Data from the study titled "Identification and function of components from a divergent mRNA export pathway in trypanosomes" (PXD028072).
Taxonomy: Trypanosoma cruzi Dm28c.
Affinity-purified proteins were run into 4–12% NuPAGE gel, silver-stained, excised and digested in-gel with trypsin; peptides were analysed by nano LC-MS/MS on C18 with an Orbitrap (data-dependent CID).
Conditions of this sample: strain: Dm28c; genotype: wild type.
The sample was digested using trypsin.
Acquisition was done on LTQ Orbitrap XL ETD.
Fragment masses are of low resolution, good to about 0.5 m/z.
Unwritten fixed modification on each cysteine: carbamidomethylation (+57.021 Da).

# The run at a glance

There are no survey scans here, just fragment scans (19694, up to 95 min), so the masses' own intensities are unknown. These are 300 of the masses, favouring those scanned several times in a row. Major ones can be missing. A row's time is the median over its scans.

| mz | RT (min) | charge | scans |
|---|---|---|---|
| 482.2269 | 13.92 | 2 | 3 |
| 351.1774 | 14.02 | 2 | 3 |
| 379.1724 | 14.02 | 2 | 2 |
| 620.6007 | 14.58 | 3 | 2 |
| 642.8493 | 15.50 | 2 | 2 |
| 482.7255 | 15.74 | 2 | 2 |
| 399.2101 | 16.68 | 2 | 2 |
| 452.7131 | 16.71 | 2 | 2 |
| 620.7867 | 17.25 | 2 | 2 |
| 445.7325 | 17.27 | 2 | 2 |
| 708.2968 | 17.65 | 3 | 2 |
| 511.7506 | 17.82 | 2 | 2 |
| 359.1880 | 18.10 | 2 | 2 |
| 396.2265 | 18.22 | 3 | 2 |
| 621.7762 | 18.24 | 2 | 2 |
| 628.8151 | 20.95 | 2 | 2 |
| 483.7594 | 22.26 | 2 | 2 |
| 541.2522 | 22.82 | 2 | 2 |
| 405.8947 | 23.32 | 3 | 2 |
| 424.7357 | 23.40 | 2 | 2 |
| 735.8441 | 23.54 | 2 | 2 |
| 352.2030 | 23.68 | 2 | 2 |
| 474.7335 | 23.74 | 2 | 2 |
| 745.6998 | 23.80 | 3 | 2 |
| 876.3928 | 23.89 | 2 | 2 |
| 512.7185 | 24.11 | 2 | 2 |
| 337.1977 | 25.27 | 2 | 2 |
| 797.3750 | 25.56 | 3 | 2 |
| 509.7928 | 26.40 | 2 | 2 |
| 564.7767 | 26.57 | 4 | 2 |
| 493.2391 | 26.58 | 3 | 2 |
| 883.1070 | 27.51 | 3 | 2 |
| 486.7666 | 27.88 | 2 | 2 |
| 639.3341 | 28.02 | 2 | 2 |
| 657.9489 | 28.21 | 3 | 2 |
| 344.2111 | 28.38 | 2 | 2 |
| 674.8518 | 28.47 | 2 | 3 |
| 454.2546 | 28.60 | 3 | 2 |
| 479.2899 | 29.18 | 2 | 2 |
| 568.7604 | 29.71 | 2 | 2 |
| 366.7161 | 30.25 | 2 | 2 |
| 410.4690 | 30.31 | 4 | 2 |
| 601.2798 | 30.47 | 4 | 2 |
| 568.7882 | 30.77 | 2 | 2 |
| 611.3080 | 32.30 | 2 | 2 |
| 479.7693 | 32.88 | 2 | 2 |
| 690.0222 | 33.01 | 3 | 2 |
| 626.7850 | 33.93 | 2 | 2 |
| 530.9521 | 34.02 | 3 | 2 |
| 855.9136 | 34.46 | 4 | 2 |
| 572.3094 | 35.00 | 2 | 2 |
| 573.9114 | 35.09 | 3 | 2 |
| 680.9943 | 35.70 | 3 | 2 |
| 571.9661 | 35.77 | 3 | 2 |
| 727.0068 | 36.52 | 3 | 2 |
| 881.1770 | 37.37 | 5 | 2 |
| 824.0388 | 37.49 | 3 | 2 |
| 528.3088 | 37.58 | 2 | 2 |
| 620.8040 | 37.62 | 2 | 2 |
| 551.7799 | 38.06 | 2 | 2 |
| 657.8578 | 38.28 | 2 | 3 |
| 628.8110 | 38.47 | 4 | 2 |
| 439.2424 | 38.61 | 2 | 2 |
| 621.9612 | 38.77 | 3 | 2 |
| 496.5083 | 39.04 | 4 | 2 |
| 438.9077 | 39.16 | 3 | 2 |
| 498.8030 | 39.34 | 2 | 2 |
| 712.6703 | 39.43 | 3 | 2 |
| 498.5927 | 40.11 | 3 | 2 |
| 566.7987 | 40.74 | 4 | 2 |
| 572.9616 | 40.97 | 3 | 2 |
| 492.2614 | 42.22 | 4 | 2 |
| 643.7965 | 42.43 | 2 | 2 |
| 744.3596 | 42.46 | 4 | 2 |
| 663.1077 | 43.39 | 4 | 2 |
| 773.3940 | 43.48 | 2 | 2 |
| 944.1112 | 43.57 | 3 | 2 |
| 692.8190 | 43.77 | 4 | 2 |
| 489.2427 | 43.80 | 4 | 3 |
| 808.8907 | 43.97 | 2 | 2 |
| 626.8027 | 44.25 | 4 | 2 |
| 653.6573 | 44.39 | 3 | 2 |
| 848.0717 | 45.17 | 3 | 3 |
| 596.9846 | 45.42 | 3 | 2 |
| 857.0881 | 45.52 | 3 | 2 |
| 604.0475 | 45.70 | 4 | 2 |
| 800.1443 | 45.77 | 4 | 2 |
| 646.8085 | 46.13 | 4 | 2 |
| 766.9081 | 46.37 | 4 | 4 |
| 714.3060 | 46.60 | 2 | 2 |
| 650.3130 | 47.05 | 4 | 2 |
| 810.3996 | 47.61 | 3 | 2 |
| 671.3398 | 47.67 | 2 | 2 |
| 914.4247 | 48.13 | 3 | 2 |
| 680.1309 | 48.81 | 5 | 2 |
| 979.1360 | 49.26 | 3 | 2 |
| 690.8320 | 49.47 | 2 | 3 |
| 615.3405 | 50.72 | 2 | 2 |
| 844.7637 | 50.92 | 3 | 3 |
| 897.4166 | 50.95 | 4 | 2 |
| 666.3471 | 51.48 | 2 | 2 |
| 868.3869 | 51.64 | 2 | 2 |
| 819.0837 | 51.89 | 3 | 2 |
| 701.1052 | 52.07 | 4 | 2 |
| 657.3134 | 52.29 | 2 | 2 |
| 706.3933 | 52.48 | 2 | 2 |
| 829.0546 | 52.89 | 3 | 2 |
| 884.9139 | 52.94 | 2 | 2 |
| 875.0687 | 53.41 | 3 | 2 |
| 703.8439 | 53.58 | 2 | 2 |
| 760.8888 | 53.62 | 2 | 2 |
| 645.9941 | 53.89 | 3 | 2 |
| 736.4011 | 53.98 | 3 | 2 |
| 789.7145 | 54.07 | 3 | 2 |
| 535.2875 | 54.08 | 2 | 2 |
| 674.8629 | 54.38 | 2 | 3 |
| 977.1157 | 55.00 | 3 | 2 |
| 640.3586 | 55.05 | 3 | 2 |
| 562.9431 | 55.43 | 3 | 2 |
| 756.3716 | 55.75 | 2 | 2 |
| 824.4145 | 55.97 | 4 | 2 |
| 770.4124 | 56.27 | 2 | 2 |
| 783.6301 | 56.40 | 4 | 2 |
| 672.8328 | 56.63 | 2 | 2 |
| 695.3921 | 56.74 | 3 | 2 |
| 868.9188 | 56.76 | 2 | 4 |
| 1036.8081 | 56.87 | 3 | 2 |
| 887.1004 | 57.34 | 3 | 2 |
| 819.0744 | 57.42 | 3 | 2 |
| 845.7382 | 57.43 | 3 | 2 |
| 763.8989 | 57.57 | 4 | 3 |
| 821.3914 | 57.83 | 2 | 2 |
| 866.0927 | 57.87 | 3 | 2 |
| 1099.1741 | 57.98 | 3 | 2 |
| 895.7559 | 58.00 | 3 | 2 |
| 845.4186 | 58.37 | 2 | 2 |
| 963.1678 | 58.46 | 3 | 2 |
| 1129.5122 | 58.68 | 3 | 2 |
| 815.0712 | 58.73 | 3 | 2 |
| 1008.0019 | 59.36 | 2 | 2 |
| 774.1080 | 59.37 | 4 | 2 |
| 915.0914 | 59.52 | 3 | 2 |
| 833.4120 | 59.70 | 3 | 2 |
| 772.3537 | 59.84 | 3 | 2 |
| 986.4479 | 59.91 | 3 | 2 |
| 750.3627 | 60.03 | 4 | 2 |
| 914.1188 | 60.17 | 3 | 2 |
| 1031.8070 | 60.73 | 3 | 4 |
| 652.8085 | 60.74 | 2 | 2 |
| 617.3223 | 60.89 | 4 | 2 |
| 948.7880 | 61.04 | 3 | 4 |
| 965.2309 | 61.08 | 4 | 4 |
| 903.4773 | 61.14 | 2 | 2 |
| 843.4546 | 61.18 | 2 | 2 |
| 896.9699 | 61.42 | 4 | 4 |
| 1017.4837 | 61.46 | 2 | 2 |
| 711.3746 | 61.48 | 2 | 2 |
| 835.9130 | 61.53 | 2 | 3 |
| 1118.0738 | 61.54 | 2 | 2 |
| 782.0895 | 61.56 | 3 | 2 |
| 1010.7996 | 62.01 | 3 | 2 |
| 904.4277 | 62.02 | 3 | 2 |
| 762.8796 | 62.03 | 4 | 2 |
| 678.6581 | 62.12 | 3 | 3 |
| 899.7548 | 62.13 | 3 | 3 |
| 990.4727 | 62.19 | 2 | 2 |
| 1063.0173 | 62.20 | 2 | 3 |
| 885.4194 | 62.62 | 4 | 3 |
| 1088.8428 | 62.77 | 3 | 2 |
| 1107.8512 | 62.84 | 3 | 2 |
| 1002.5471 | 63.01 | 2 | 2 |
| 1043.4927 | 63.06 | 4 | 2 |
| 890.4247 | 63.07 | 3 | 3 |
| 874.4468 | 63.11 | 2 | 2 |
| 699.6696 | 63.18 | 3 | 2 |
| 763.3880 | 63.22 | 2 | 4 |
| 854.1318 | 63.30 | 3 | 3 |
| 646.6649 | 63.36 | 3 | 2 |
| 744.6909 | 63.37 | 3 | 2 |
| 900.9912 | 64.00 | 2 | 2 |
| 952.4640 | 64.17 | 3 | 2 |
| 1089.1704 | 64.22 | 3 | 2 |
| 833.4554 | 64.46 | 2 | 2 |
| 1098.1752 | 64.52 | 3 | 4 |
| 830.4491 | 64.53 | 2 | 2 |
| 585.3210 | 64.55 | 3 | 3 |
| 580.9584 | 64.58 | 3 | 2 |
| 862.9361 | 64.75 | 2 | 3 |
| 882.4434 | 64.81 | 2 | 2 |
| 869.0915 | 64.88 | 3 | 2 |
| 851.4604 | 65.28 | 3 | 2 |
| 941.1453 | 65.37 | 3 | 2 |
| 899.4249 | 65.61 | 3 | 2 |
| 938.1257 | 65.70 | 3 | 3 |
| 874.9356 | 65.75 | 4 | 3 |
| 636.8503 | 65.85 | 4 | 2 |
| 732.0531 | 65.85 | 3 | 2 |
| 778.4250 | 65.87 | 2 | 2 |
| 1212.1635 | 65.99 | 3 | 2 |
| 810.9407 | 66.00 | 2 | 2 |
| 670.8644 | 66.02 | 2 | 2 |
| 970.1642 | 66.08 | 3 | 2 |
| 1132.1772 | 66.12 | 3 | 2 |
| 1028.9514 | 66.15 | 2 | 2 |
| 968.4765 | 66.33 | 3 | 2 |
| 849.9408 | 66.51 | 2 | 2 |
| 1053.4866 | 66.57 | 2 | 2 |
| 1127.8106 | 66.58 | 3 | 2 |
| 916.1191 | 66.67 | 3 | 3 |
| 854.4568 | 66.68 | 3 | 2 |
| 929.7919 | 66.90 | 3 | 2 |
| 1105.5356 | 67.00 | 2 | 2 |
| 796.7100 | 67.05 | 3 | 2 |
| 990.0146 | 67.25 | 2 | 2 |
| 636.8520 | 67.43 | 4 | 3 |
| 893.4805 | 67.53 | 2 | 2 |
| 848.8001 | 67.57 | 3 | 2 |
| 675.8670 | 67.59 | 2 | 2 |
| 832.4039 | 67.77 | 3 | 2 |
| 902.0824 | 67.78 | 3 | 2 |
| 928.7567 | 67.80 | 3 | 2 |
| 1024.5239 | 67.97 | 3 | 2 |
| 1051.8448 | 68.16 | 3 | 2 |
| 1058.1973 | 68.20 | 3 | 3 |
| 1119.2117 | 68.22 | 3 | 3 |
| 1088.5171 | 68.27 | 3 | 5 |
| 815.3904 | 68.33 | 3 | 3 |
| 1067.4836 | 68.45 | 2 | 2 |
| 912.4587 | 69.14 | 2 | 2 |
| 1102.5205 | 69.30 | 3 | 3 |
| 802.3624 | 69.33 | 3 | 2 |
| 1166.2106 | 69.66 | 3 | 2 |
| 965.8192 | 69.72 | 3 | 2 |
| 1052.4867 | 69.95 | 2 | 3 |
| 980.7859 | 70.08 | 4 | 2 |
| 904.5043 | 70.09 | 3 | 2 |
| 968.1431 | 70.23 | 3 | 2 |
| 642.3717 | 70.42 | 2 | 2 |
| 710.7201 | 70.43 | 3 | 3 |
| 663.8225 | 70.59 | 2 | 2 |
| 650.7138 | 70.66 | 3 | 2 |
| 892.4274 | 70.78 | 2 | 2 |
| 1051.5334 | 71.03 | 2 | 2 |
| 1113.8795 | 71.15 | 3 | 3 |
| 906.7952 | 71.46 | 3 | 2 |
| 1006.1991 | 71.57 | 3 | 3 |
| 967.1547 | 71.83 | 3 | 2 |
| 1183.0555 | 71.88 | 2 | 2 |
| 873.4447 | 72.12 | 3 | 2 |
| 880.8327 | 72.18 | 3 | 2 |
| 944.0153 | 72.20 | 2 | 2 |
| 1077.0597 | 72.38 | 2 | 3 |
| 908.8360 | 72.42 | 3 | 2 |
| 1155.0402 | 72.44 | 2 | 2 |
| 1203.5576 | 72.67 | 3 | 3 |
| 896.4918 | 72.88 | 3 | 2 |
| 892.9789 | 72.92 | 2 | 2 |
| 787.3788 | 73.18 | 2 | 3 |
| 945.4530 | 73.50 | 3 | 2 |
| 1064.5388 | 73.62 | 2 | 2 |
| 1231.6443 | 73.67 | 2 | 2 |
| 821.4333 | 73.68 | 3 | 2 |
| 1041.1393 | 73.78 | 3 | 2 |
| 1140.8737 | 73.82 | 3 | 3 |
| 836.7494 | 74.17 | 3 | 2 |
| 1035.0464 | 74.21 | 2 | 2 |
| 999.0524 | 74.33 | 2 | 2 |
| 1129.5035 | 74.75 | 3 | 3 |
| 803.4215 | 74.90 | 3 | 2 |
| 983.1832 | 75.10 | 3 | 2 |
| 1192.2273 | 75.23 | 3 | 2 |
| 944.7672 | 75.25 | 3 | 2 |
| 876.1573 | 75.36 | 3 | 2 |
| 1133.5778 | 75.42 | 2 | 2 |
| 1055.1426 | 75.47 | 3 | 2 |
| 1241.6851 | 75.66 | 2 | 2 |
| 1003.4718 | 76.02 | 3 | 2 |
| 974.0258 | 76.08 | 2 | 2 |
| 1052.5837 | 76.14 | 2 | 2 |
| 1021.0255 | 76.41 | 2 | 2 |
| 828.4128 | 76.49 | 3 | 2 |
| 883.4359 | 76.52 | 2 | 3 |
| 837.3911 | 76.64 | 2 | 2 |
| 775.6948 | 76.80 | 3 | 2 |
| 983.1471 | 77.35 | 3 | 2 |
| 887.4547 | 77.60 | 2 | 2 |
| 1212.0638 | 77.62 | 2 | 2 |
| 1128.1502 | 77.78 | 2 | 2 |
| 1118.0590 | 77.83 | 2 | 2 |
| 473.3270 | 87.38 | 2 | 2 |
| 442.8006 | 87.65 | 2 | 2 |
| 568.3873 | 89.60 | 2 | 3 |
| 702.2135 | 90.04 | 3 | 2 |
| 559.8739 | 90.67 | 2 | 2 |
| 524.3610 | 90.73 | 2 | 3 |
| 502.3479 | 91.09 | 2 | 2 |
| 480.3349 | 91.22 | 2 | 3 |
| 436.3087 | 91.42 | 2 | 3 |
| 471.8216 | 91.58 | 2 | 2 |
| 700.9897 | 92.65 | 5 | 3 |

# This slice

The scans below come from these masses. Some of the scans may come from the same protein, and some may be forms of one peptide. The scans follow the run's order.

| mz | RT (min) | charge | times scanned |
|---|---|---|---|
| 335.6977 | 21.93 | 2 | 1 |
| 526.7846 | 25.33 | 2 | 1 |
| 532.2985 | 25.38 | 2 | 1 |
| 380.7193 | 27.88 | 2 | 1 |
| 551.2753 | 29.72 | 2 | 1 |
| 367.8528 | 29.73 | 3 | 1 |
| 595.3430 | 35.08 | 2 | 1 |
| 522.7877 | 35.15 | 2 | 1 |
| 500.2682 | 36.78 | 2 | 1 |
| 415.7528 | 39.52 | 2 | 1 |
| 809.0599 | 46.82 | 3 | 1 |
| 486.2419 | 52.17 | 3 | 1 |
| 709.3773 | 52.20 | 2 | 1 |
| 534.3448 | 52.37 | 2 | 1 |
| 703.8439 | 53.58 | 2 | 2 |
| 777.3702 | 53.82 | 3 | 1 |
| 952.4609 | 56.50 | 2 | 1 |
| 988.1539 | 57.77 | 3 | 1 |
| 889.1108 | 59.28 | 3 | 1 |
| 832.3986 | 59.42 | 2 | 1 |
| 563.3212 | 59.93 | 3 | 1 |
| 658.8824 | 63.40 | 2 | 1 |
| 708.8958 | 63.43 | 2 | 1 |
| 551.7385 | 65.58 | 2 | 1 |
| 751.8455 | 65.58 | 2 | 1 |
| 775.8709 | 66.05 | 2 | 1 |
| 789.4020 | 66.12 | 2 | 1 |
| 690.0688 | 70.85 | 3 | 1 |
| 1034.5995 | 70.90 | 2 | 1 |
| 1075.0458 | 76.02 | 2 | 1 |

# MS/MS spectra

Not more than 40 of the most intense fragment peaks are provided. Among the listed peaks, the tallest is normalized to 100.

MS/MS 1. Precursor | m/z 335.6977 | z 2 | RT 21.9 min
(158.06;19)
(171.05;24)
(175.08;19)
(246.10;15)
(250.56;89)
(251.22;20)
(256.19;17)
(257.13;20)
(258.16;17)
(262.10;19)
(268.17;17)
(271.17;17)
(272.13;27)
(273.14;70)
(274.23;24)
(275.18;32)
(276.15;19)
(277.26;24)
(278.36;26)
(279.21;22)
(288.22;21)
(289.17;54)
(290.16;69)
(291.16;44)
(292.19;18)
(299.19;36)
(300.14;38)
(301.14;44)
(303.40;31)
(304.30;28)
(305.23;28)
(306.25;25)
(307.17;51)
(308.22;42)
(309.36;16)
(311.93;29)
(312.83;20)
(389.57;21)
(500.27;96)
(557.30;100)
Fragment annotation:
275.18 → y_3
500.27 → y_5
250.56 → y_5(2+)
557.30 → y_6
171.05 → b_2
268.17 → b_3
257.13 → y_3-18
ID: IGPQGAK, 40%
From: Leucine-rich repeat protein (TCDM_06270, V5BCB6), if the peptide is right

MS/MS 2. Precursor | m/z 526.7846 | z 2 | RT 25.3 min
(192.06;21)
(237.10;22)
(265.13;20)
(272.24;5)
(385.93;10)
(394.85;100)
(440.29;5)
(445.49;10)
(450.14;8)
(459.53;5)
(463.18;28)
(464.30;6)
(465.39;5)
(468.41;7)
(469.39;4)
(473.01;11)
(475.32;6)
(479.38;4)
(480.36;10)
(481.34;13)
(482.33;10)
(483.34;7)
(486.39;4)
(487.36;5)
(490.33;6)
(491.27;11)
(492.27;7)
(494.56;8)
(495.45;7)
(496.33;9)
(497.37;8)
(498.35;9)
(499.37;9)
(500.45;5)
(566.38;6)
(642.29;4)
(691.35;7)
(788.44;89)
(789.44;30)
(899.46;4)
Fragment annotation: no assignments
ID: no peptide assigned

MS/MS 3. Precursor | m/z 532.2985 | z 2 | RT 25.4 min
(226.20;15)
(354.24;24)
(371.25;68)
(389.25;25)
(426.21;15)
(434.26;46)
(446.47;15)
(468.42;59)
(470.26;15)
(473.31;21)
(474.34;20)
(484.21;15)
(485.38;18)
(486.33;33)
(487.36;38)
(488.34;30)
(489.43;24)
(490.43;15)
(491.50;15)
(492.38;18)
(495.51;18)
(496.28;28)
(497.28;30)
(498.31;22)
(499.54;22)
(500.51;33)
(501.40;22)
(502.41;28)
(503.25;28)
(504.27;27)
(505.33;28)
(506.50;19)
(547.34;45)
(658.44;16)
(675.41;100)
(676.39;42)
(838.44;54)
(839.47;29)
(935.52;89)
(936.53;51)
Fragment annotation:
434.26 → y_4
547.34 → y_5
675.41 → y_6
838.44 → y_7
935.52 → y_8
468.42 → y_8(2+)
226.20 → b_2
389.25 → b_3
371.25 → b_3-18
676.39 → y_6 13C
839.47 → y_7 13C
936.53 → y_8 13C
ID: KPYQIASTR, 99%
From: Retrotransposon hot spot (RHS) protein (TCDM_11153, V5AKS1)

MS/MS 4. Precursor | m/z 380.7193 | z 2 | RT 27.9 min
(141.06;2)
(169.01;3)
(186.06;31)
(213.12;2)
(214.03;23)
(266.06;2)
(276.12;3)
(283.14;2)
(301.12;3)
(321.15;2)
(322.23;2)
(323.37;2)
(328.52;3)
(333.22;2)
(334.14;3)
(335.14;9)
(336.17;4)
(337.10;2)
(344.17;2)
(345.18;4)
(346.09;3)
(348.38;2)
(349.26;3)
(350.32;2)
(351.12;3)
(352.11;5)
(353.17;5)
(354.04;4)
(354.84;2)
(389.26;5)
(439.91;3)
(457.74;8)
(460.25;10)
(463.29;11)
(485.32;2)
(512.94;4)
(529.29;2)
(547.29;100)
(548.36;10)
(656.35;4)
Fragment annotation:
276.12 → y_2
389.26 → y_3
460.25 → y_4
547.29 → y_5
214.03 → b_2
301.12 → b_3
529.29 → y_5-18
283.14 → b_3-18
186.06 → a_2
344.17 → a_4
548.36 → y_5 13C
ID: NVSALTR, 99%
From: Malate dehydrogenase (TCDM_07857, V5BI57)

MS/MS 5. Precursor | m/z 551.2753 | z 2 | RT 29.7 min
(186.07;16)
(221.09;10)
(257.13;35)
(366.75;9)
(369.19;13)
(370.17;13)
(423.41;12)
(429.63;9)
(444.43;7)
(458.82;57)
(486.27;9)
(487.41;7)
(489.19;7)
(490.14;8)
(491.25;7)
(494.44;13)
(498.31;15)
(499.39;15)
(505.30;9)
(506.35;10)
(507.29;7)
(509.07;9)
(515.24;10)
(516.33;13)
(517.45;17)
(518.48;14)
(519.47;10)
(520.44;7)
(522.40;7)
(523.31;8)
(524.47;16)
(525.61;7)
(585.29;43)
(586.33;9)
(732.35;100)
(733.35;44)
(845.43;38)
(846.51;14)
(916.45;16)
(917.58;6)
Fragment annotation:
369.19 → y_3
498.31 → y_4
585.29 → y_5
732.35 → y_6
366.75 → y_6(2+)
845.43 → y_7
423.41 → y_7(2+)
916.45 → y_8
458.82 → y_8(2+)
494.44 → y_9(2+)
186.07 → b_2
257.13 → b_3
370.17 → b_4
489.19 → a_5
846.51 → y_7 13C
917.58 → y_8 13C
ID: NAAIFSEHGR, 99%
From: Malate dehydrogenase (TCDM_07857, V5BI57)

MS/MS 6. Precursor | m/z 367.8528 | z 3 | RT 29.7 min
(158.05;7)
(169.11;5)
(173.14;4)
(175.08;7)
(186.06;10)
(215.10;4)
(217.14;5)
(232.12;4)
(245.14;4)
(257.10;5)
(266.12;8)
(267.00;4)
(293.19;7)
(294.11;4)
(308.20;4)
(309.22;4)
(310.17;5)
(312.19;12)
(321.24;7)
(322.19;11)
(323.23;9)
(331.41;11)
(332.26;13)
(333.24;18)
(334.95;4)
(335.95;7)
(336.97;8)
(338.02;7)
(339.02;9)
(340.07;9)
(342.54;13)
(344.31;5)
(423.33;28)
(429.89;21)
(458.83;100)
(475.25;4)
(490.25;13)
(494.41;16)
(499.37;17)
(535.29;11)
Same neutral mass as scan 5, at another charge and at about the same time. Recurring here: that scan's b_2, b_3, y_7(2+), y_8(2+) and y_9(2+).
Fragment annotation:
175.08 → y_1
232.12 → y_2
293.19 → y_5(2+)
423.33 → y_7(2+)
458.83 → y_8(2+)
494.41 → y_9(2+)
186.06 → b_2
257.10 → b_3
ID: NAAIFSEHGR, 99%
From: Malate dehydrogenase (TCDM_07857, V5BI57)

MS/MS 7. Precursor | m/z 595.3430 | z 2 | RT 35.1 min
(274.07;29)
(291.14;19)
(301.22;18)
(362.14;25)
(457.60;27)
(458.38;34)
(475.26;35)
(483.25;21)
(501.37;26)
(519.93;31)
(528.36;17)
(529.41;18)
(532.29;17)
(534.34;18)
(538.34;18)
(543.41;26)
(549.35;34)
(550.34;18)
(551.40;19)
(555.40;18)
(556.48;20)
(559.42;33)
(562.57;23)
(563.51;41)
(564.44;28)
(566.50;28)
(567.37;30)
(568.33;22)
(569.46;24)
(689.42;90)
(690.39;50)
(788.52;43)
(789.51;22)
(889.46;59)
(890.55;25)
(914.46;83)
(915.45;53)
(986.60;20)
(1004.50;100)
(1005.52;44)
Fragment annotation:
291.14 → y_3
362.14 → y_4
475.26 → y_5
689.42 → y_7
788.52 → y_8
889.46 → y_9
1004.50 → y_10
301.22 → b_3
501.37 → b_5
986.60 → b_10
274.07 → y_3-17
483.25 → b_5-18
690.39 → y_7 13C
789.51 → y_8 13C
890.55 → y_9 13C
1005.52 → y_10 13C
ID: GKDTVTLLASGK, 99%
From: Retrotransposon hot spot (RHS) protein (TCDM_11153, V5AKS1)

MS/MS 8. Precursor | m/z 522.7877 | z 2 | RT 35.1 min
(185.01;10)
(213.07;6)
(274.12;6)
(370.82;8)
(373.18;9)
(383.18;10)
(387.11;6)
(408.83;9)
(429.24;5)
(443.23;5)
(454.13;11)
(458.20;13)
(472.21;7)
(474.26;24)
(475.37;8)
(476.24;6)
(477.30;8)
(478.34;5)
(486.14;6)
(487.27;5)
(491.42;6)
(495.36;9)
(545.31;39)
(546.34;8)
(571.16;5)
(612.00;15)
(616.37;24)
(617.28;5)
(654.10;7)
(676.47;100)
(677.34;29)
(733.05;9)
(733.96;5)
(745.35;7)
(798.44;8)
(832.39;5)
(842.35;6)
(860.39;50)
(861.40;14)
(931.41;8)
Fragment annotation:
274.12 → y_2
745.35 → y_7
373.18 → y_7(2+)
472.21 → y_9(2+)
571.16 → b_6
185.01 → b_2-18
474.26 → y_4 or b_5
ID: TTPSSPSLVR, 90%
From: Reverse transcriptase domain-containing protein (C3747_129g129, A0A2V2WAG5)

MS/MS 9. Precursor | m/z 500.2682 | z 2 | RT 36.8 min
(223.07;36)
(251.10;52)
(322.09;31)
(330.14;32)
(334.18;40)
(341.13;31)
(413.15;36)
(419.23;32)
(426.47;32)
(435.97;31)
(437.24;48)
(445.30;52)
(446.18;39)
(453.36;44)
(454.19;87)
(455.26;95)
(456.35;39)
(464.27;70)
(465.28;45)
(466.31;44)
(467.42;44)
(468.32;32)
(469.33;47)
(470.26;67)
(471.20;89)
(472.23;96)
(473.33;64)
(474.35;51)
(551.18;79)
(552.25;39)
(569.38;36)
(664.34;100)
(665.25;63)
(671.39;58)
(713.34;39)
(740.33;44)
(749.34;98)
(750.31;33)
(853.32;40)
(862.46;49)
Fragment annotation:
474.35 → y_4
749.34 → y_6
862.46 → y_7
251.10 → b_2
740.33 → b_6
853.32 → b_7
223.07 → a_2
750.31 → y_6 13C
ID: HLCDTLLK, 90%
From: Leucine-rich repeat protein (TCDM_06270, V5BCB6)

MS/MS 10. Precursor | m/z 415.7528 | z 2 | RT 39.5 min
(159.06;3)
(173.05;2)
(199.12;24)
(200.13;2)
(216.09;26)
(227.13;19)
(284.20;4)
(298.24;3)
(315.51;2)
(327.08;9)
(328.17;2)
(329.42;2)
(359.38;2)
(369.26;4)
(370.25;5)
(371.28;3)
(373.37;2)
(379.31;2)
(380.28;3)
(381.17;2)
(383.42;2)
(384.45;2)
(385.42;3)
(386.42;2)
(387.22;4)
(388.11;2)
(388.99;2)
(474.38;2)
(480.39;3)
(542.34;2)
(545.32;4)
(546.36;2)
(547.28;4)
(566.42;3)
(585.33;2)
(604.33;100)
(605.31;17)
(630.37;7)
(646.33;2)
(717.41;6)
Fragment annotation:
547.28 → y_5
604.33 → y_6
717.41 → y_7
227.13 → b_2
284.20 → b_3
216.09 → y_2-18
199.12 → a_2
605.31 → y_6 13C
ID: LLGELASK, 40%
From: Malate dehydrogenase (TCDM_07857, V5BI57), if the peptide is right

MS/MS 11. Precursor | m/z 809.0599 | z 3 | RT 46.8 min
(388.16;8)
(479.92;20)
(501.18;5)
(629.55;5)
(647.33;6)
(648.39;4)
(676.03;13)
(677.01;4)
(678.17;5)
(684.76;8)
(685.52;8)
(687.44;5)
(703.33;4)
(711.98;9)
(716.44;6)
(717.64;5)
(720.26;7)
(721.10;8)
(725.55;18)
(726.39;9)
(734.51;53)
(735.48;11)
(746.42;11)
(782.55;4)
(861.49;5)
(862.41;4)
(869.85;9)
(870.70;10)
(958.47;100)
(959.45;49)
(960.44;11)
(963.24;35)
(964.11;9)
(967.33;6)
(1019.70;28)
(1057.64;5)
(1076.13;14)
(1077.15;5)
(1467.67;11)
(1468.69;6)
Fragment annotation:
647.33 → y_6
746.42 → y_7
861.49 → y_8
958.47 → y_9
479.92 → y_9(2+)
1057.64 → y_10
869.85 → y_17(2+)
963.24 → y_18(2+)
1019.70 → y_19(2+)
1076.13 → y_20(2+)
388.16 → b_3
501.18 → b_4
687.44 → b_5
684.76 → b_12(2+)
1467.67 → b_13
734.51 → b_13(2+)
676.03 → b_12-18(2+)
725.55 → b_13-18(2+)
711.98 → y_20-18(3+) or y_20-17(3+)
959.45 → y_9 13C
1468.69 → b_13 13C
ID: NCIIWGNHSGTQVPDVNSATVR, 90%
From: Malate dehydrogenase (TCDM_07857, V5BI57)

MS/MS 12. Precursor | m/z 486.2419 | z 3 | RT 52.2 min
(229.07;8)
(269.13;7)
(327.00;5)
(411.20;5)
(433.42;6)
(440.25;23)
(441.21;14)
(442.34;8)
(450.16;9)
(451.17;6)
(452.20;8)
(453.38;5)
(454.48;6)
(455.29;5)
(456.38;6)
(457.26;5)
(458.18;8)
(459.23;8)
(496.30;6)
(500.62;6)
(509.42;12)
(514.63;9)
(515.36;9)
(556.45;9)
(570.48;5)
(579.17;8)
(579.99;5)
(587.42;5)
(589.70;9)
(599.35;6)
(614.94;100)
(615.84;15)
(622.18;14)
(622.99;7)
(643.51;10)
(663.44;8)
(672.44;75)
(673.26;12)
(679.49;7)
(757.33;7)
Fragment annotation:
452.20 → y_4
433.42 → y_7(2+)
514.63 → y_8(2+)
579.17 → y_9(2+)
614.94 → y_10(2+)
672.44 → y_11(2+)
229.07 → b_2
411.20 → b_4-18
ID: IDAEYYLHFGTK, 99%
From: Retrotransposon hot spot (RHS) protein (TCDM_11153, V5AKS1)

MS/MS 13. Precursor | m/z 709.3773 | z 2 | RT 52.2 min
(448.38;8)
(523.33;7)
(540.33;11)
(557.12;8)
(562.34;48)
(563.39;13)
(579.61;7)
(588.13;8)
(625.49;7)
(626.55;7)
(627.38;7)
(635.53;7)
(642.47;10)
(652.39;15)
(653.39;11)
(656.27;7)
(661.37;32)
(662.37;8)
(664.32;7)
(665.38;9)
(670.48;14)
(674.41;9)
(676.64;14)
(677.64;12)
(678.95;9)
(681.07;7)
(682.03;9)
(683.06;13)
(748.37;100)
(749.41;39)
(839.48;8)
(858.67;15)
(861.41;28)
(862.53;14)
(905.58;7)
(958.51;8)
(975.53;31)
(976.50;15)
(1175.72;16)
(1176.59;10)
Fragment annotation:
448.38 → y_3
562.34 → y_4
661.37 → y_5
748.37 → y_6
861.41 → y_7
975.53 → y_8
1175.72 → y_10
557.12 → b_5
670.48 → b_6
958.51 → y_8-17
540.33 → b_5-17
652.39 → b_6-18
839.48 → b_8-17
563.39 → y_4 13C
662.37 → y_5 13C
749.41 → y_6 13C
862.53 → y_7 13C
976.50 → y_8 13C
1176.59 → y_10 13C
ID: LESLNLSVNCIR, 99%
From: Leucine-rich repeat protein (TCDM_06270, V5BCB6)

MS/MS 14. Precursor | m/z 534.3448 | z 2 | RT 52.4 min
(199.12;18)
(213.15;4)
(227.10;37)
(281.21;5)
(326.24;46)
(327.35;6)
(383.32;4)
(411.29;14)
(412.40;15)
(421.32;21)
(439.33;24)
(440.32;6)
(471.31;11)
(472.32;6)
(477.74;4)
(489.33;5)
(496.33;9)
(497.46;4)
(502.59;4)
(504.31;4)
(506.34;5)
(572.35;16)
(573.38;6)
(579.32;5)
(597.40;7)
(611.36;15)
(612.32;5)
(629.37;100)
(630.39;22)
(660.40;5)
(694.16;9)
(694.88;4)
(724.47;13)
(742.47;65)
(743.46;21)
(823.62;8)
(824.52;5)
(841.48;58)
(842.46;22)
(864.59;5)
Fragment annotation:
471.31 → y_5
572.35 → y_6
629.37 → y_7
742.47 → y_8
841.48 → y_9
477.74 → y_10(2+)
227.10 → b_2
326.24 → b_3
439.33 → b_4
496.33 → b_5
597.40 → b_6
864.59 → b_9
611.36 → y_7-18
724.47 → y_8-18
823.62 → y_9-18
412.40 → y_9-18(2+)
421.32 → b_4-18
579.32 → b_6-18
199.12 → a_2
411.29 → a_4
440.32 → b_4 13C
497.46 → b_5 13C
573.38 → y_6 13C
630.39 → y_7 13C
743.46 → y_8 13C
842.46 → y_9 13C
ID: LLVIGTPGIGK, 99%
From: Retrotransposon hot spot (RHS) protein (TCDM_11153, V5AKS1)

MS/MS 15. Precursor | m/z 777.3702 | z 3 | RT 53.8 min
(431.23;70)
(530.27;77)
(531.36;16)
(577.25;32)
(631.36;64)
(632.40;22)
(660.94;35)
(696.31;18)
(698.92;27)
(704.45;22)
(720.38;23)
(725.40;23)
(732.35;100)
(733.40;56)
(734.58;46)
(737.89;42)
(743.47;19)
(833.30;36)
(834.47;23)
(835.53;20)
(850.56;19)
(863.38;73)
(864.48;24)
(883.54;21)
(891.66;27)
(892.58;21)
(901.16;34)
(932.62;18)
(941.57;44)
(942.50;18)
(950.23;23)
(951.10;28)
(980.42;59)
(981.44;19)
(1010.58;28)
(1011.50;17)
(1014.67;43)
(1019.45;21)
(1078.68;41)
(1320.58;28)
Fragment annotation:
431.23 → y_3
530.27 → y_4
631.36 → y_5
732.35 → y_6
863.38 → y_7
1010.58 → y_8
743.47 → b_7
1019.45 → b_9
1320.58 → b_12
660.94 → b_12(2+)
850.56 → b_15(2+)
901.16 → b_16(2+)
950.23 → b_17(2+)
1014.67 → b_18(2+)
1078.68 → b_19(2+)
941.57 → b_17-18(2+)
725.40 → b_13-18(2+) or b_7-18
531.36 → y_4 13C
632.40 → y_5 13C
733.40 → y_6 13C
864.48 → y_7 13C
1011.50 → y_8 13C
ID: EAIKDDAYLDGEFMTTVQQR, 99%
From: Malate dehydrogenase (TCDM_07857, V5BI57)

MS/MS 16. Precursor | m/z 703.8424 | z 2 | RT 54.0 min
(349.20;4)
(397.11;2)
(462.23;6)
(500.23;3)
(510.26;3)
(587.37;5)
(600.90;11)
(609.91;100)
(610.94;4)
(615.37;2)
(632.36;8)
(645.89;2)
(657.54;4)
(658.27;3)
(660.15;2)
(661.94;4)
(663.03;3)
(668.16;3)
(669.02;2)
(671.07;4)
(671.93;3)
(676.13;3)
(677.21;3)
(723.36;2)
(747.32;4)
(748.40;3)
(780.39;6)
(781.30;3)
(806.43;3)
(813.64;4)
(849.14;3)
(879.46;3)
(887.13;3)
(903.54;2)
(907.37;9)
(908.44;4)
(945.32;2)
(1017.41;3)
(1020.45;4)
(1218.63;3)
Fragment annotation:
349.20 → y_3
462.23 → y_4
632.36 → y_6
907.37 → y_8
1020.45 → y_9
1218.63 → y_11
609.91 → y_11(2+)
500.23 → b_5
660.15 → b_6
945.32 → b_9
615.37 → y_6-17
600.90 → y_11-18(2+)
908.44 → y_8 13C
ID: GMPTLCDGILSSR, 99%
From: Leucine-rich repeat protein (TCDM_06270, V5BCB6)

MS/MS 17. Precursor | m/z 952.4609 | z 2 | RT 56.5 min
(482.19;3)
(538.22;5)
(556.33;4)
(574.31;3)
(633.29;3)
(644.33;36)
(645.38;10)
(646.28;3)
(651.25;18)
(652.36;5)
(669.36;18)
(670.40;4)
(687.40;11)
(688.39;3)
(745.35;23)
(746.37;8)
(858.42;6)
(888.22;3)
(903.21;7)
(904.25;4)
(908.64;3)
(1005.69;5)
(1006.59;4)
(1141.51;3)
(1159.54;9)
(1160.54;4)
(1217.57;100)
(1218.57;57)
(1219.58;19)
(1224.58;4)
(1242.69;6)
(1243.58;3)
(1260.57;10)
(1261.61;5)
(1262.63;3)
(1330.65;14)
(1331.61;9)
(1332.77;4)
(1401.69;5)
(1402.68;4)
Fragment annotation:
644.33 → y_6
745.35 → y_7
858.42 → y_8
1217.57 → y_11
1330.65 → y_12
1401.69 → y_13
574.31 → b_7
687.40 → b_8
1159.54 → b_12
1260.57 → b_13
556.33 → b_7-18
669.36 → b_8-18
1141.51 → b_12-18
1242.69 → b_13-18
645.38 → y_6 13C
670.40 → b_8-18 13C
688.39 → b_8 13C
746.37 → y_7 13C
1160.54 → b_12 13C
1218.57 → y_11 13C
1261.61 → b_13 13C
1331.61 → y_12 13C
1402.68 → y_13 13C
ID: GSTEGAALPDFLTPSGNNR, 90%
From: Uncharacterized protein (TCDM_08151, V5ASY8)

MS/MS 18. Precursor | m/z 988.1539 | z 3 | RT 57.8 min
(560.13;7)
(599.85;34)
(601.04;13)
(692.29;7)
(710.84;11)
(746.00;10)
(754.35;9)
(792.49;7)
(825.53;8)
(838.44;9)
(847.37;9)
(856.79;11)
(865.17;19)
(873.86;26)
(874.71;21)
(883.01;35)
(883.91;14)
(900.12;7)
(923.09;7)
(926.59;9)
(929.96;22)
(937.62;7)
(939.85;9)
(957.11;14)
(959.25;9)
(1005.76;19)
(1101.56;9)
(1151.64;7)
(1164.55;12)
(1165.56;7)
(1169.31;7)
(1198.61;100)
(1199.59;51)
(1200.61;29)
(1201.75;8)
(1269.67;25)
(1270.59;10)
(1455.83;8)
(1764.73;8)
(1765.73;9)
Fragment annotation:
792.49 → y_7
1101.56 → y_10
1198.61 → y_11
599.85 → y_11(2+)
1269.67 → y_12
1455.83 → y_14
900.12 → y_17(2+)
959.25 → y_27(3+)
1164.55 → b_11
710.84 → b_13(2+)
754.35 → b_14(2+)
847.37 → b_16(2+)
1764.73 → b_17
883.01 → b_17(2+)
1151.64 → b_22(2+)
838.44 → b_16-18(2+)
873.86 → b_17-18(2+)
1165.56 → b_11 13C
1199.59 → y_11 13C
1270.59 → y_12 13C
1765.73 → b_17 13C
ID: SGQTFEKDDGVQQSGEAPPVLMVLTSNK, 90%
From: Retrotransposon hot spot (RHS) protein (TCDM_11153, V5AKS1)

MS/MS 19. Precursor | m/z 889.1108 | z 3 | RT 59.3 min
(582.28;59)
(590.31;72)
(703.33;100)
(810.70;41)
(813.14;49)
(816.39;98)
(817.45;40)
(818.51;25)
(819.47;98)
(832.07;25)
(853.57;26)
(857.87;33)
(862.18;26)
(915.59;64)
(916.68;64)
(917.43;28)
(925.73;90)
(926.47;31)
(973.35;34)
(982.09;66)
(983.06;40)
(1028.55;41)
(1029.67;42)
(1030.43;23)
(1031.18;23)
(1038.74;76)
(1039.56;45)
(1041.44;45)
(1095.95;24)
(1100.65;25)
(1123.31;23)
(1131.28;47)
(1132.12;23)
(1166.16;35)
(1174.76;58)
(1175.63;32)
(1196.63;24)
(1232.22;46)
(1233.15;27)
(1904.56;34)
Fragment annotation:
590.31 → y_6
703.33 → y_7
816.39 → y_8
915.59 → y_9
1028.55 → y_10
813.14 → y_16(2+)
1041.44 → b_9
819.47 → b_15(2+)
925.73 → b_17(2+)
982.09 → b_18(2+)
1038.74 → b_19(2+)
1095.95 → b_20(2+)
1131.28 → b_21(2+)
1174.76 → b_22(2+)
1196.63 → y_12-17
1029.67 → b_19-18(2+)
817.45 → y_8 13C
ID: DCHVCVVGNPVNTNALVLLNASNGK, 90%
From: Malate dehydrogenase (TCDM_07857, V5BI57)

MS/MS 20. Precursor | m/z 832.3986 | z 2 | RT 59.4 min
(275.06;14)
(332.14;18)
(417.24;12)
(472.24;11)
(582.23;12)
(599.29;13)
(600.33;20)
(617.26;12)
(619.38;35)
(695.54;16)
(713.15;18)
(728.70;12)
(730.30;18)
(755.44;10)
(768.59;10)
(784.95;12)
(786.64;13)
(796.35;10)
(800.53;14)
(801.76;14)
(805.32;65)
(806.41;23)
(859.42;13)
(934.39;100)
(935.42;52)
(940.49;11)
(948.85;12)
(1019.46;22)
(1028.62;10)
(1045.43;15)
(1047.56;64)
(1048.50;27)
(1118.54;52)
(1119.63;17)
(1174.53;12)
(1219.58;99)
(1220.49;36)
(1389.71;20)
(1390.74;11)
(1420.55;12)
Fragment annotation:
472.24 → y_4
619.38 → y_5
805.32 → y_6
934.39 → y_7
1047.56 → y_8
1118.54 → y_9
1219.58 → y_10
1389.71 → y_12
695.54 → y_12(2+)
275.06 → b_2
332.14 → b_3
617.26 → b_6
730.30 → b_7
859.42 → b_8
1045.43 → b_9
1420.55 → b_12
599.29 → b_6-18
600.33 → b_6-17
1174.53 → b_10-18
417.24 → a_4
806.41 → y_6 13C
935.42 → y_7 13C
1048.50 → y_8 13C
1119.63 → y_9 13C
1220.49 → y_10 13C
1390.74 → y_12 13C
ID: NCGITAIEWFNNPK, 99%
From: Leucine-rich repeat protein (TCDM_06270, V5BCB6)

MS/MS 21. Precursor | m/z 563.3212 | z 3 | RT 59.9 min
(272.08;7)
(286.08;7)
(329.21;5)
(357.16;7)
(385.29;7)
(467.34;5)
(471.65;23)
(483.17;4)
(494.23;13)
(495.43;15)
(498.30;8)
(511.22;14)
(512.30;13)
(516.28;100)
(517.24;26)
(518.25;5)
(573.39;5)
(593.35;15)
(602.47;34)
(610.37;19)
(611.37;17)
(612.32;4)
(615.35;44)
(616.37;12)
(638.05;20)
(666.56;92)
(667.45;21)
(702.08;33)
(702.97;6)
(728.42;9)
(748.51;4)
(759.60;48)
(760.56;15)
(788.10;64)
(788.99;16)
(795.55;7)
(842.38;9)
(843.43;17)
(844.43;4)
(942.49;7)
Fragment annotation:
272.08 → y_2
385.29 → y_3
498.30 → y_4
748.51 → y_6
495.43 → y_9(2+)
602.47 → y_11(2+)
638.05 → y_12(2+)
666.56 → y_13(2+)
702.08 → y_14(2+)
759.60 → y_15(2+)
788.10 → y_16(2+)
286.08 → b_3
357.16 → b_4
467.34 → b_6-18
329.21 → a_4
593.35 → y_5-18 or y_11-18(2+)
ID: IGDAGAVDVAAHLILPR, 99%
From: Leucine-rich repeat protein (TCDM_06270, V5BCB6)

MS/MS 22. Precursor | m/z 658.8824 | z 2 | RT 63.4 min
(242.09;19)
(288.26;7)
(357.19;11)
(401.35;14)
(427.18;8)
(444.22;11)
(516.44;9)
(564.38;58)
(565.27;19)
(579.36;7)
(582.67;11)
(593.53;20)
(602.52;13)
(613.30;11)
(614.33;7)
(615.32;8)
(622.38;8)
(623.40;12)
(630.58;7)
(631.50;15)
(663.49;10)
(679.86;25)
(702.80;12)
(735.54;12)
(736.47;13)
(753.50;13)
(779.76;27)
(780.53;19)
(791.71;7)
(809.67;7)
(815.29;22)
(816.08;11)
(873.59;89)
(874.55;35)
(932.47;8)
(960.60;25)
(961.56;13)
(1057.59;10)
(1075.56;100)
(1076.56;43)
Fragment annotation:
288.26 → y_2
401.35 → y_3
564.38 → y_4
663.49 → y_5
873.59 → y_7
960.60 → y_8
1075.56 → y_9
602.52 → y_10(2+)
242.09 → b_2
357.19 → b_3
444.22 → b_4
753.50 → b_7
1057.59 → y_9-18
593.53 → y_10-18(2+)
427.18 → b_4-17
736.47 → b_7-17
565.27 → y_4 13C
874.55 → y_7 13C
961.56 → y_8 13C
1076.56 → y_9 13C
ID: LQDSPLVYLIR, 99%
From: Post-transcriptional regulator MKT1 N-terminal domain-containing protein (TCDM_05605, V5AYD9)

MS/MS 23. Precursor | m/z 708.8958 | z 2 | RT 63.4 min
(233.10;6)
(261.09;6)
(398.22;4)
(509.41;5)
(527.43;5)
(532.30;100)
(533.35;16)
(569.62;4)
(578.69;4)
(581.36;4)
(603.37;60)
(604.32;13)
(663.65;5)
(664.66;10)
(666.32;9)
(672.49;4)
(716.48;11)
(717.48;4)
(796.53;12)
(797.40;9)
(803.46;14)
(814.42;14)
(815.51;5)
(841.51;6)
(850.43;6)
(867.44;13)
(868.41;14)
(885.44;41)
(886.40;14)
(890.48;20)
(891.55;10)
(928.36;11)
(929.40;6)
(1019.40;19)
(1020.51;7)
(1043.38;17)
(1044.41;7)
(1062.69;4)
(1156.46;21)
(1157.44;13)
Fragment annotation:
532.30 → y_4
603.37 → y_5
716.48 → y_6
803.46 → y_7
890.48 → y_8
1019.40 → y_9
398.22 → b_4
527.43 → b_5
814.42 → b_8
885.44 → b_9
796.53 → b_8-18
867.44 → b_9-18
868.41 → b_9-17
533.35 → y_4 13C
604.32 → y_5 13C
717.48 → y_6 13C
815.51 → b_8 13C
886.40 → b_9 13C
891.55 → y_8 13C
1020.51 → y_9 13C
ID: ALNVESSLAPLFR, 99%
From: Uncharacterized protein (TCDM_08151, V5ASY8)

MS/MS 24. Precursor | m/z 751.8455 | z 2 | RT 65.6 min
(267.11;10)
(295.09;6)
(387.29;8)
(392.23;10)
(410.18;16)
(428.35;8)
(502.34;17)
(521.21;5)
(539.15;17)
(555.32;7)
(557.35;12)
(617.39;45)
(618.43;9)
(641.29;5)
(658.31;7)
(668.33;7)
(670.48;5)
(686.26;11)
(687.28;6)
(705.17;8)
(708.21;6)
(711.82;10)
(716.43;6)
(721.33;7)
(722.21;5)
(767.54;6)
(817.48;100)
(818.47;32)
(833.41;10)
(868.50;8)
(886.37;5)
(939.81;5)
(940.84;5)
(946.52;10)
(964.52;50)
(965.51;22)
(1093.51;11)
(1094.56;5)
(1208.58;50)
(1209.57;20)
Fragment annotation:
387.29 → y_3
502.34 → y_4
617.39 → y_5
817.48 → y_7
964.52 → y_8
1093.51 → y_9
1208.58 → y_10
670.48 → y_11(2+)
295.09 → b_2
410.18 → b_3
539.15 → b_4
686.26 → b_5
886.37 → b_7
946.52 → y_8-18
392.23 → b_3-18
521.21 → b_4-18
668.33 → b_5-18
868.50 → b_7-18
267.11 → a_2
658.31 → a_5
618.43 → y_5 13C
687.28 → b_5 13C
818.47 → y_7 13C
965.51 → y_8 13C
1094.56 → y_9 13C
1209.57 → y_10 13C
ID: YMDEFSIDDVLR, 99%
From: Retrotransposon hot spot (RHS) protein (TCDM_11153, V5AKS1)

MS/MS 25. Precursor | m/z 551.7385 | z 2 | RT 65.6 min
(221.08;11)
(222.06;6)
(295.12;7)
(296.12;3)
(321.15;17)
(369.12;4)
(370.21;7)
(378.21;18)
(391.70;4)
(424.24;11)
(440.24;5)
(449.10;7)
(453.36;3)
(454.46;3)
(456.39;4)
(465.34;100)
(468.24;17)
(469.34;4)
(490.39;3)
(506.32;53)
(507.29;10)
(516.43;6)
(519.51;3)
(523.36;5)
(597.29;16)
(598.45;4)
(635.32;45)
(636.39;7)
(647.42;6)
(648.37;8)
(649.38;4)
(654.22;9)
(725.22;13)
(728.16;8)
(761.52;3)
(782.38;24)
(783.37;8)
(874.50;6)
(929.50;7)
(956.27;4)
Fragment annotation:
378.21 → y_3
506.32 → y_5
635.32 → y_6
782.38 → y_7
391.70 → y_7(2+)
929.50 → y_8
465.34 → y_8(2+)
321.15 → b_2
468.24 → b_3
597.29 → b_4
654.22 → b_5
725.22 → b_6
956.27 → b_8
440.24 → a_3
469.34 → b_3 13C
507.29 → y_5 13C
598.45 → b_4 13C
783.37 → y_7 13C
ID: (+42.01)-MFFEGACAK, 99%
From: Malate dehydrogenase (TCDM_07857, V5BI57)

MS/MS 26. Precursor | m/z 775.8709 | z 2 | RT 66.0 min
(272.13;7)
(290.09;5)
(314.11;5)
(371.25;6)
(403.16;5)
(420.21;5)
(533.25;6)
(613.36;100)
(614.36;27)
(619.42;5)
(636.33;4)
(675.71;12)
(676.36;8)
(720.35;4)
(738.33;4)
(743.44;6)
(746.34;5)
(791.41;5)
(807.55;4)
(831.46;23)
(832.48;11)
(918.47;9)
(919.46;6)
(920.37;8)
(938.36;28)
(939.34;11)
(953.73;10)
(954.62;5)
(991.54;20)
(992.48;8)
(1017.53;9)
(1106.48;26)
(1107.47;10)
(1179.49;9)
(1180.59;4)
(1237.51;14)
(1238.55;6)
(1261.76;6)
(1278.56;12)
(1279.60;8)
Fragment annotation:
290.09 → y_2
403.16 → y_3
613.36 → y_5
831.46 → y_7
991.54 → y_8
1106.48 → y_9
1237.51 → y_10
619.42 → y_10(2+)
675.71 → y_11(2+)
314.11 → b_3
720.35 → b_6
791.41 → b_7
938.36 → b_8
1261.76 → b_11
272.13 → y_2-18
743.44 → y_6-17
920.37 → b_8-18
1017.53 → b_9-18
614.36 → y_5 13C
832.48 → y_7 13C
939.34 → b_8 13C
992.48 → y_8 13C
1107.47 → y_9 13C
1238.55 → y_10 13C
ID: AELMDCAFPLLDR, 99%
From: Malate dehydrogenase (TCDM_07857, V5BI57)

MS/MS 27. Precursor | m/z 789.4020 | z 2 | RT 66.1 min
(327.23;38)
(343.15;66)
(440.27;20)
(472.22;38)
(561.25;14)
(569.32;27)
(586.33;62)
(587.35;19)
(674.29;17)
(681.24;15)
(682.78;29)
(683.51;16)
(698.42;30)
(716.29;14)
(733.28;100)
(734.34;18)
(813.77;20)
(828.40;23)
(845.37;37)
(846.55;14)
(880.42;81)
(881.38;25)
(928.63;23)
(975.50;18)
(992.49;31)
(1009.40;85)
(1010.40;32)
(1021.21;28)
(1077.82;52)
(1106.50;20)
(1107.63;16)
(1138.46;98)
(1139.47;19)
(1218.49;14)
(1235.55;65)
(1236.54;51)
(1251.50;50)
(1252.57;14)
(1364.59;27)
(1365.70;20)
Fragment annotation:
343.15 → y_3
472.22 → y_4
586.33 → y_5
733.28 → y_6
880.42 → y_7
1009.40 → y_8
1138.46 → y_9
1251.50 → y_10
1364.59 → y_11
682.78 → y_11(2+)
327.23 → b_3
440.27 → b_4
569.32 → b_5
698.42 → b_6
845.37 → b_7
992.49 → b_8
1106.50 → b_9
1235.55 → b_10
716.29 → y_6-17
681.24 → b_6-17
828.40 → b_7-17
975.50 → b_8-17
1218.49 → b_10-17
587.35 → y_5 13C
734.34 → y_6 13C
846.55 → b_7 13C
881.38 → y_7 13C
1010.40 → y_8 13C
1107.63 → b_9 13C
1139.47 → y_9 13C
1236.54 → b_10 13C
1252.57 → y_10 13C
1365.70 → y_11 13C
ID: NVLLEEFFNEPAR, 99%
From: Retrotransposon hot spot (RHS) protein (TCDM_11153, V5AKS1)

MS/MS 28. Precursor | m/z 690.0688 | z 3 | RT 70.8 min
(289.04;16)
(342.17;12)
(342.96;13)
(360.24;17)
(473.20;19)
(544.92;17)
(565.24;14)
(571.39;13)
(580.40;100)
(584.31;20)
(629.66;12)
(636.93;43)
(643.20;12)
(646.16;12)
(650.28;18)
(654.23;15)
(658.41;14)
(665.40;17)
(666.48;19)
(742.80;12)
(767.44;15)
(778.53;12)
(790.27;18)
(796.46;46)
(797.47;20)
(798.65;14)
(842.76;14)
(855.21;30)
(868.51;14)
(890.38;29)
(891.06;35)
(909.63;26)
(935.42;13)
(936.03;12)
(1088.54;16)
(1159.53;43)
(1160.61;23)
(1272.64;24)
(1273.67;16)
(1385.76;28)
Fragment annotation:
289.04 → y_3
360.24 → y_4
473.20 → y_5
796.46 → y_8
909.63 → y_9
650.28 → y_13(2+)
742.80 → y_15(2+)
778.53 → y_16(2+)
842.76 → y_18(2+)
935.42 → y_20(2+)
584.31 → b_7
868.51 → b_10
1088.54 → b_12
544.92 → b_12(2+)
1159.53 → b_13
580.40 → b_13(2+)
1272.64 → b_14
636.93 → b_14(2+)
1385.76 → b_15
855.21 → b_18(2+)
890.38 → b_19(2+)
665.40 → y_7-18
571.39 → b_13-18(2+)
342.17 → y_4-18 or y_7(2+)
797.47 → y_8 13C
1160.61 → b_13 13C
1273.67 → b_14 13C
ID: VVVSGAAGQVGYALLPLIAGGR, 99%
From: Malate dehydrogenase (TCDM_07857, V5BI57)

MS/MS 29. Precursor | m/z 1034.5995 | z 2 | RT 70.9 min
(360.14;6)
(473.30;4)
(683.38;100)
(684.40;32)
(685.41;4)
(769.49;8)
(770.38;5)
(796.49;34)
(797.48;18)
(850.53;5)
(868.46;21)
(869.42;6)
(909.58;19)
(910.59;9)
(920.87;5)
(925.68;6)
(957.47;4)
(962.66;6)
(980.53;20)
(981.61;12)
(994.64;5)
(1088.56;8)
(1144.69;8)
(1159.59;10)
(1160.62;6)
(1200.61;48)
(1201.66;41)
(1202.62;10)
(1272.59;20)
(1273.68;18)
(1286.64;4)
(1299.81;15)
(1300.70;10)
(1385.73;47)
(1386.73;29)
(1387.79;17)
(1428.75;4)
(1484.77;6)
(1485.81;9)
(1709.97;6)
Same neutral mass as scan 28, in a different charge state and at about the same time. Shared peaks include that scan's b_12, b_13, b_14, b_15, y_4, y_5, y_8 and y_9.
Fragment annotation:
360.14 → y_4
473.30 → y_5
683.38 → y_7
796.49 → y_8
909.58 → y_9
980.53 → y_10
1200.61 → y_12
1299.81 → y_13
1484.77 → y_15
769.49 → b_9
868.46 → b_10
925.68 → b_11
1088.56 → b_12
1159.59 → b_13
1272.59 → b_14
1385.73 → b_15
962.66 → y_10-18
850.53 → b_10-18
684.40 → y_7 13C
770.38 → b_9 13C
797.48 → y_8 13C
869.42 → b_10 13C
910.59 → y_9 13C
981.61 → y_10 13C
1160.62 → b_13 13C
1201.66 → y_12 13C
1273.68 → b_14 13C
1300.70 → y_13 13C
1386.73 → b_15 13C
ID: VVVSGAAGQVGYALLPLIAGGR, 90%
From: Malate dehydrogenase (TCDM_07857, V5BI57)

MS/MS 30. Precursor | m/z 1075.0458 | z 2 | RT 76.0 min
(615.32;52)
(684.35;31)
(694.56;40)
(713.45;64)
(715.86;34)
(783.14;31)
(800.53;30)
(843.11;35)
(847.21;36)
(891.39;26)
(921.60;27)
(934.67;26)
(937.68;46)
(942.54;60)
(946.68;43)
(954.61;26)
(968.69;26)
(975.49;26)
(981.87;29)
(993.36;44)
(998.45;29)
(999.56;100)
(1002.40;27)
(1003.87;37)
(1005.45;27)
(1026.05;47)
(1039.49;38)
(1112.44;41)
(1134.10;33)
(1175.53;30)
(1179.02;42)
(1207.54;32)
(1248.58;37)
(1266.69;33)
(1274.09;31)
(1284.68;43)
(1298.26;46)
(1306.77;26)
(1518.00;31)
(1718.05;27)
Fragment annotation:
713.45 → y_7
942.54 → y_9
999.56 → y_10
1284.68 → y_13
615.32 → b_5
1207.54 → b_11
684.35 → b_6-18
ID: (+42.01)-MDVNLSYGDLGTQPLASVVK, 90%
From: Leucine-rich repeat protein (TCDM_06270, V5BCB6)

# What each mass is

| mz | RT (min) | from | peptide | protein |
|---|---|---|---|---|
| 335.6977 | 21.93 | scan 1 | IGPQGAK (only a guess) | Leucine-rich repeat protein (V5BCB6), if the peptide is right |
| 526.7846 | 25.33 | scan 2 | unassigned | - |
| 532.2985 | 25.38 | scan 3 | KPYQIASTR | Retrotransposon hot spot (RHS) protein (V5AKS1) |
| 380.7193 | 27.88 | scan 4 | NVSALTR | Malate dehydrogenase (V5BI57) |
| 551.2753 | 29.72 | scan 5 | NAAIFSEHGR | Malate dehydrogenase (V5BI57) |
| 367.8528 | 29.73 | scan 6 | NAAIFSEHGR | Malate dehydrogenase (V5BI57) |
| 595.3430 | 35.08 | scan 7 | GKDTVTLLASGK | Retrotransposon hot spot (RHS) protein (V5AKS1) |
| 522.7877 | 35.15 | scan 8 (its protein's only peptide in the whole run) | TTPSSPSLVR | Reverse transcriptase domain-containing protein (A0A2V2WAG5) (rests on one peptide) |
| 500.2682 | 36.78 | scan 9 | HLCDTLLK | Leucine-rich repeat protein (V5BCB6) |
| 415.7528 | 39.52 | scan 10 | LLGELASK (only a guess) | Malate dehydrogenase (V5BI57), if the peptide is right |
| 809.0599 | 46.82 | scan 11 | NCIIWGNHSGTQVPDVNSATVR | Malate dehydrogenase (V5BI57) |
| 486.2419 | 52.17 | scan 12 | IDAEYYLHFGTK | Retrotransposon hot spot (RHS) protein (V5AKS1) |
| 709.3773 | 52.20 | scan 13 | LESLNLSVNCIR | Leucine-rich repeat protein (V5BCB6) |
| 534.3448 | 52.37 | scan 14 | LLVIGTPGIGK | Retrotransposon hot spot (RHS) protein (V5AKS1) |
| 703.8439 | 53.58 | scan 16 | GMPTLCDGILSSR | Leucine-rich repeat protein (V5BCB6) |
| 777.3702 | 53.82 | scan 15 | EAIKDDAYLDGEFMTTVQQR | Malate dehydrogenase (V5BI57) |
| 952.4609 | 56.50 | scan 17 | GSTEGAALPDFLTPSGNNR | Uncharacterized protein (V5ASY8) |
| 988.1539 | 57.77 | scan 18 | SGQTFEKDDGVQQSGEAPPVLMVLTSNK | Retrotransposon hot spot (RHS) protein (V5AKS1) |
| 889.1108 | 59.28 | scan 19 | DCHVCVVGNPVNTNALVLLNASNGK | Malate dehydrogenase (V5BI57) |
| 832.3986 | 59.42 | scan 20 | NCGITAIEWFNNPK | Leucine-rich repeat protein (V5BCB6) |
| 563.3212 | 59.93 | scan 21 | IGDAGAVDVAAHLILPR | Leucine-rich repeat protein (V5BCB6) |
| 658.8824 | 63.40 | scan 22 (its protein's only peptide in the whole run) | LQDSPLVYLIR | Post-transcriptional regulator MKT1 N-terminal domain-containing protein (V5AYD9) (rests on one peptide) |
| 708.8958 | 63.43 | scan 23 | ALNVESSLAPLFR | Uncharacterized protein (V5ASY8) |
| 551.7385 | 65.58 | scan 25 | (+42.01)-MFFEGACAK | Malate dehydrogenase (V5BI57) |
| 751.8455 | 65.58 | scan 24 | YMDEFSIDDVLR | Retrotransposon hot spot (RHS) protein (V5AKS1) |
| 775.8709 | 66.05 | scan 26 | AELMDCAFPLLDR | Malate dehydrogenase (V5BI57) |
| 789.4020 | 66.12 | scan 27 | NVLLEEFFNEPAR | Retrotransposon hot spot (RHS) protein (V5AKS1) |
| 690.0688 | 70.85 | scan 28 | VVVSGAAGQVGYALLPLIAGGR | Malate dehydrogenase (V5BI57) |
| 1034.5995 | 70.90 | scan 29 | VVVSGAAGQVGYALLPLIAGGR | Malate dehydrogenase (V5BI57) |
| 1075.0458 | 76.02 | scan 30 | (+42.01)-MDVNLSYGDLGTQPLASVVK | Leucine-rich repeat protein (V5BCB6) |

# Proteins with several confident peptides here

- Scans 3, 7, 12, 14, 18, 24 and 27: 7 peptides of Retrotransposon hot spot (RHS) protein (TCDM_11153, V5AKS1). These scans cover residues 153-164, 282-294, 420-447, 496-506, 550-561, 582-590 and 686-697 of its 835 residues.
- Scans 4, 5, 6, 11, 15, 19, 25, 26, 28 and 29: 8 peptides of Malate dehydrogenase (TCDM_07857, V5BI57). These scans cover residues 1-31, 58-70, 108-117, 126-150, 155-161, 184-205 and 211-230 of its 332 residues. Scan 10 may belong here too.
- Scans 9, 13, 16, 20, 21 and 30: 6 peptides of Leucine-rich repeat protein (TCDM_06270, V5BCB6). These scans cover residues 2-21, 72-79, 125-137, 177-193, 197-208 and 282-295 of its 351 residues. Scan 1 may belong here too.
- Scans 17 and 23: 2 peptides of Uncharacterized protein (TCDM_08151, V5ASY8). These scans cover residues 97-128 of its 206 residues.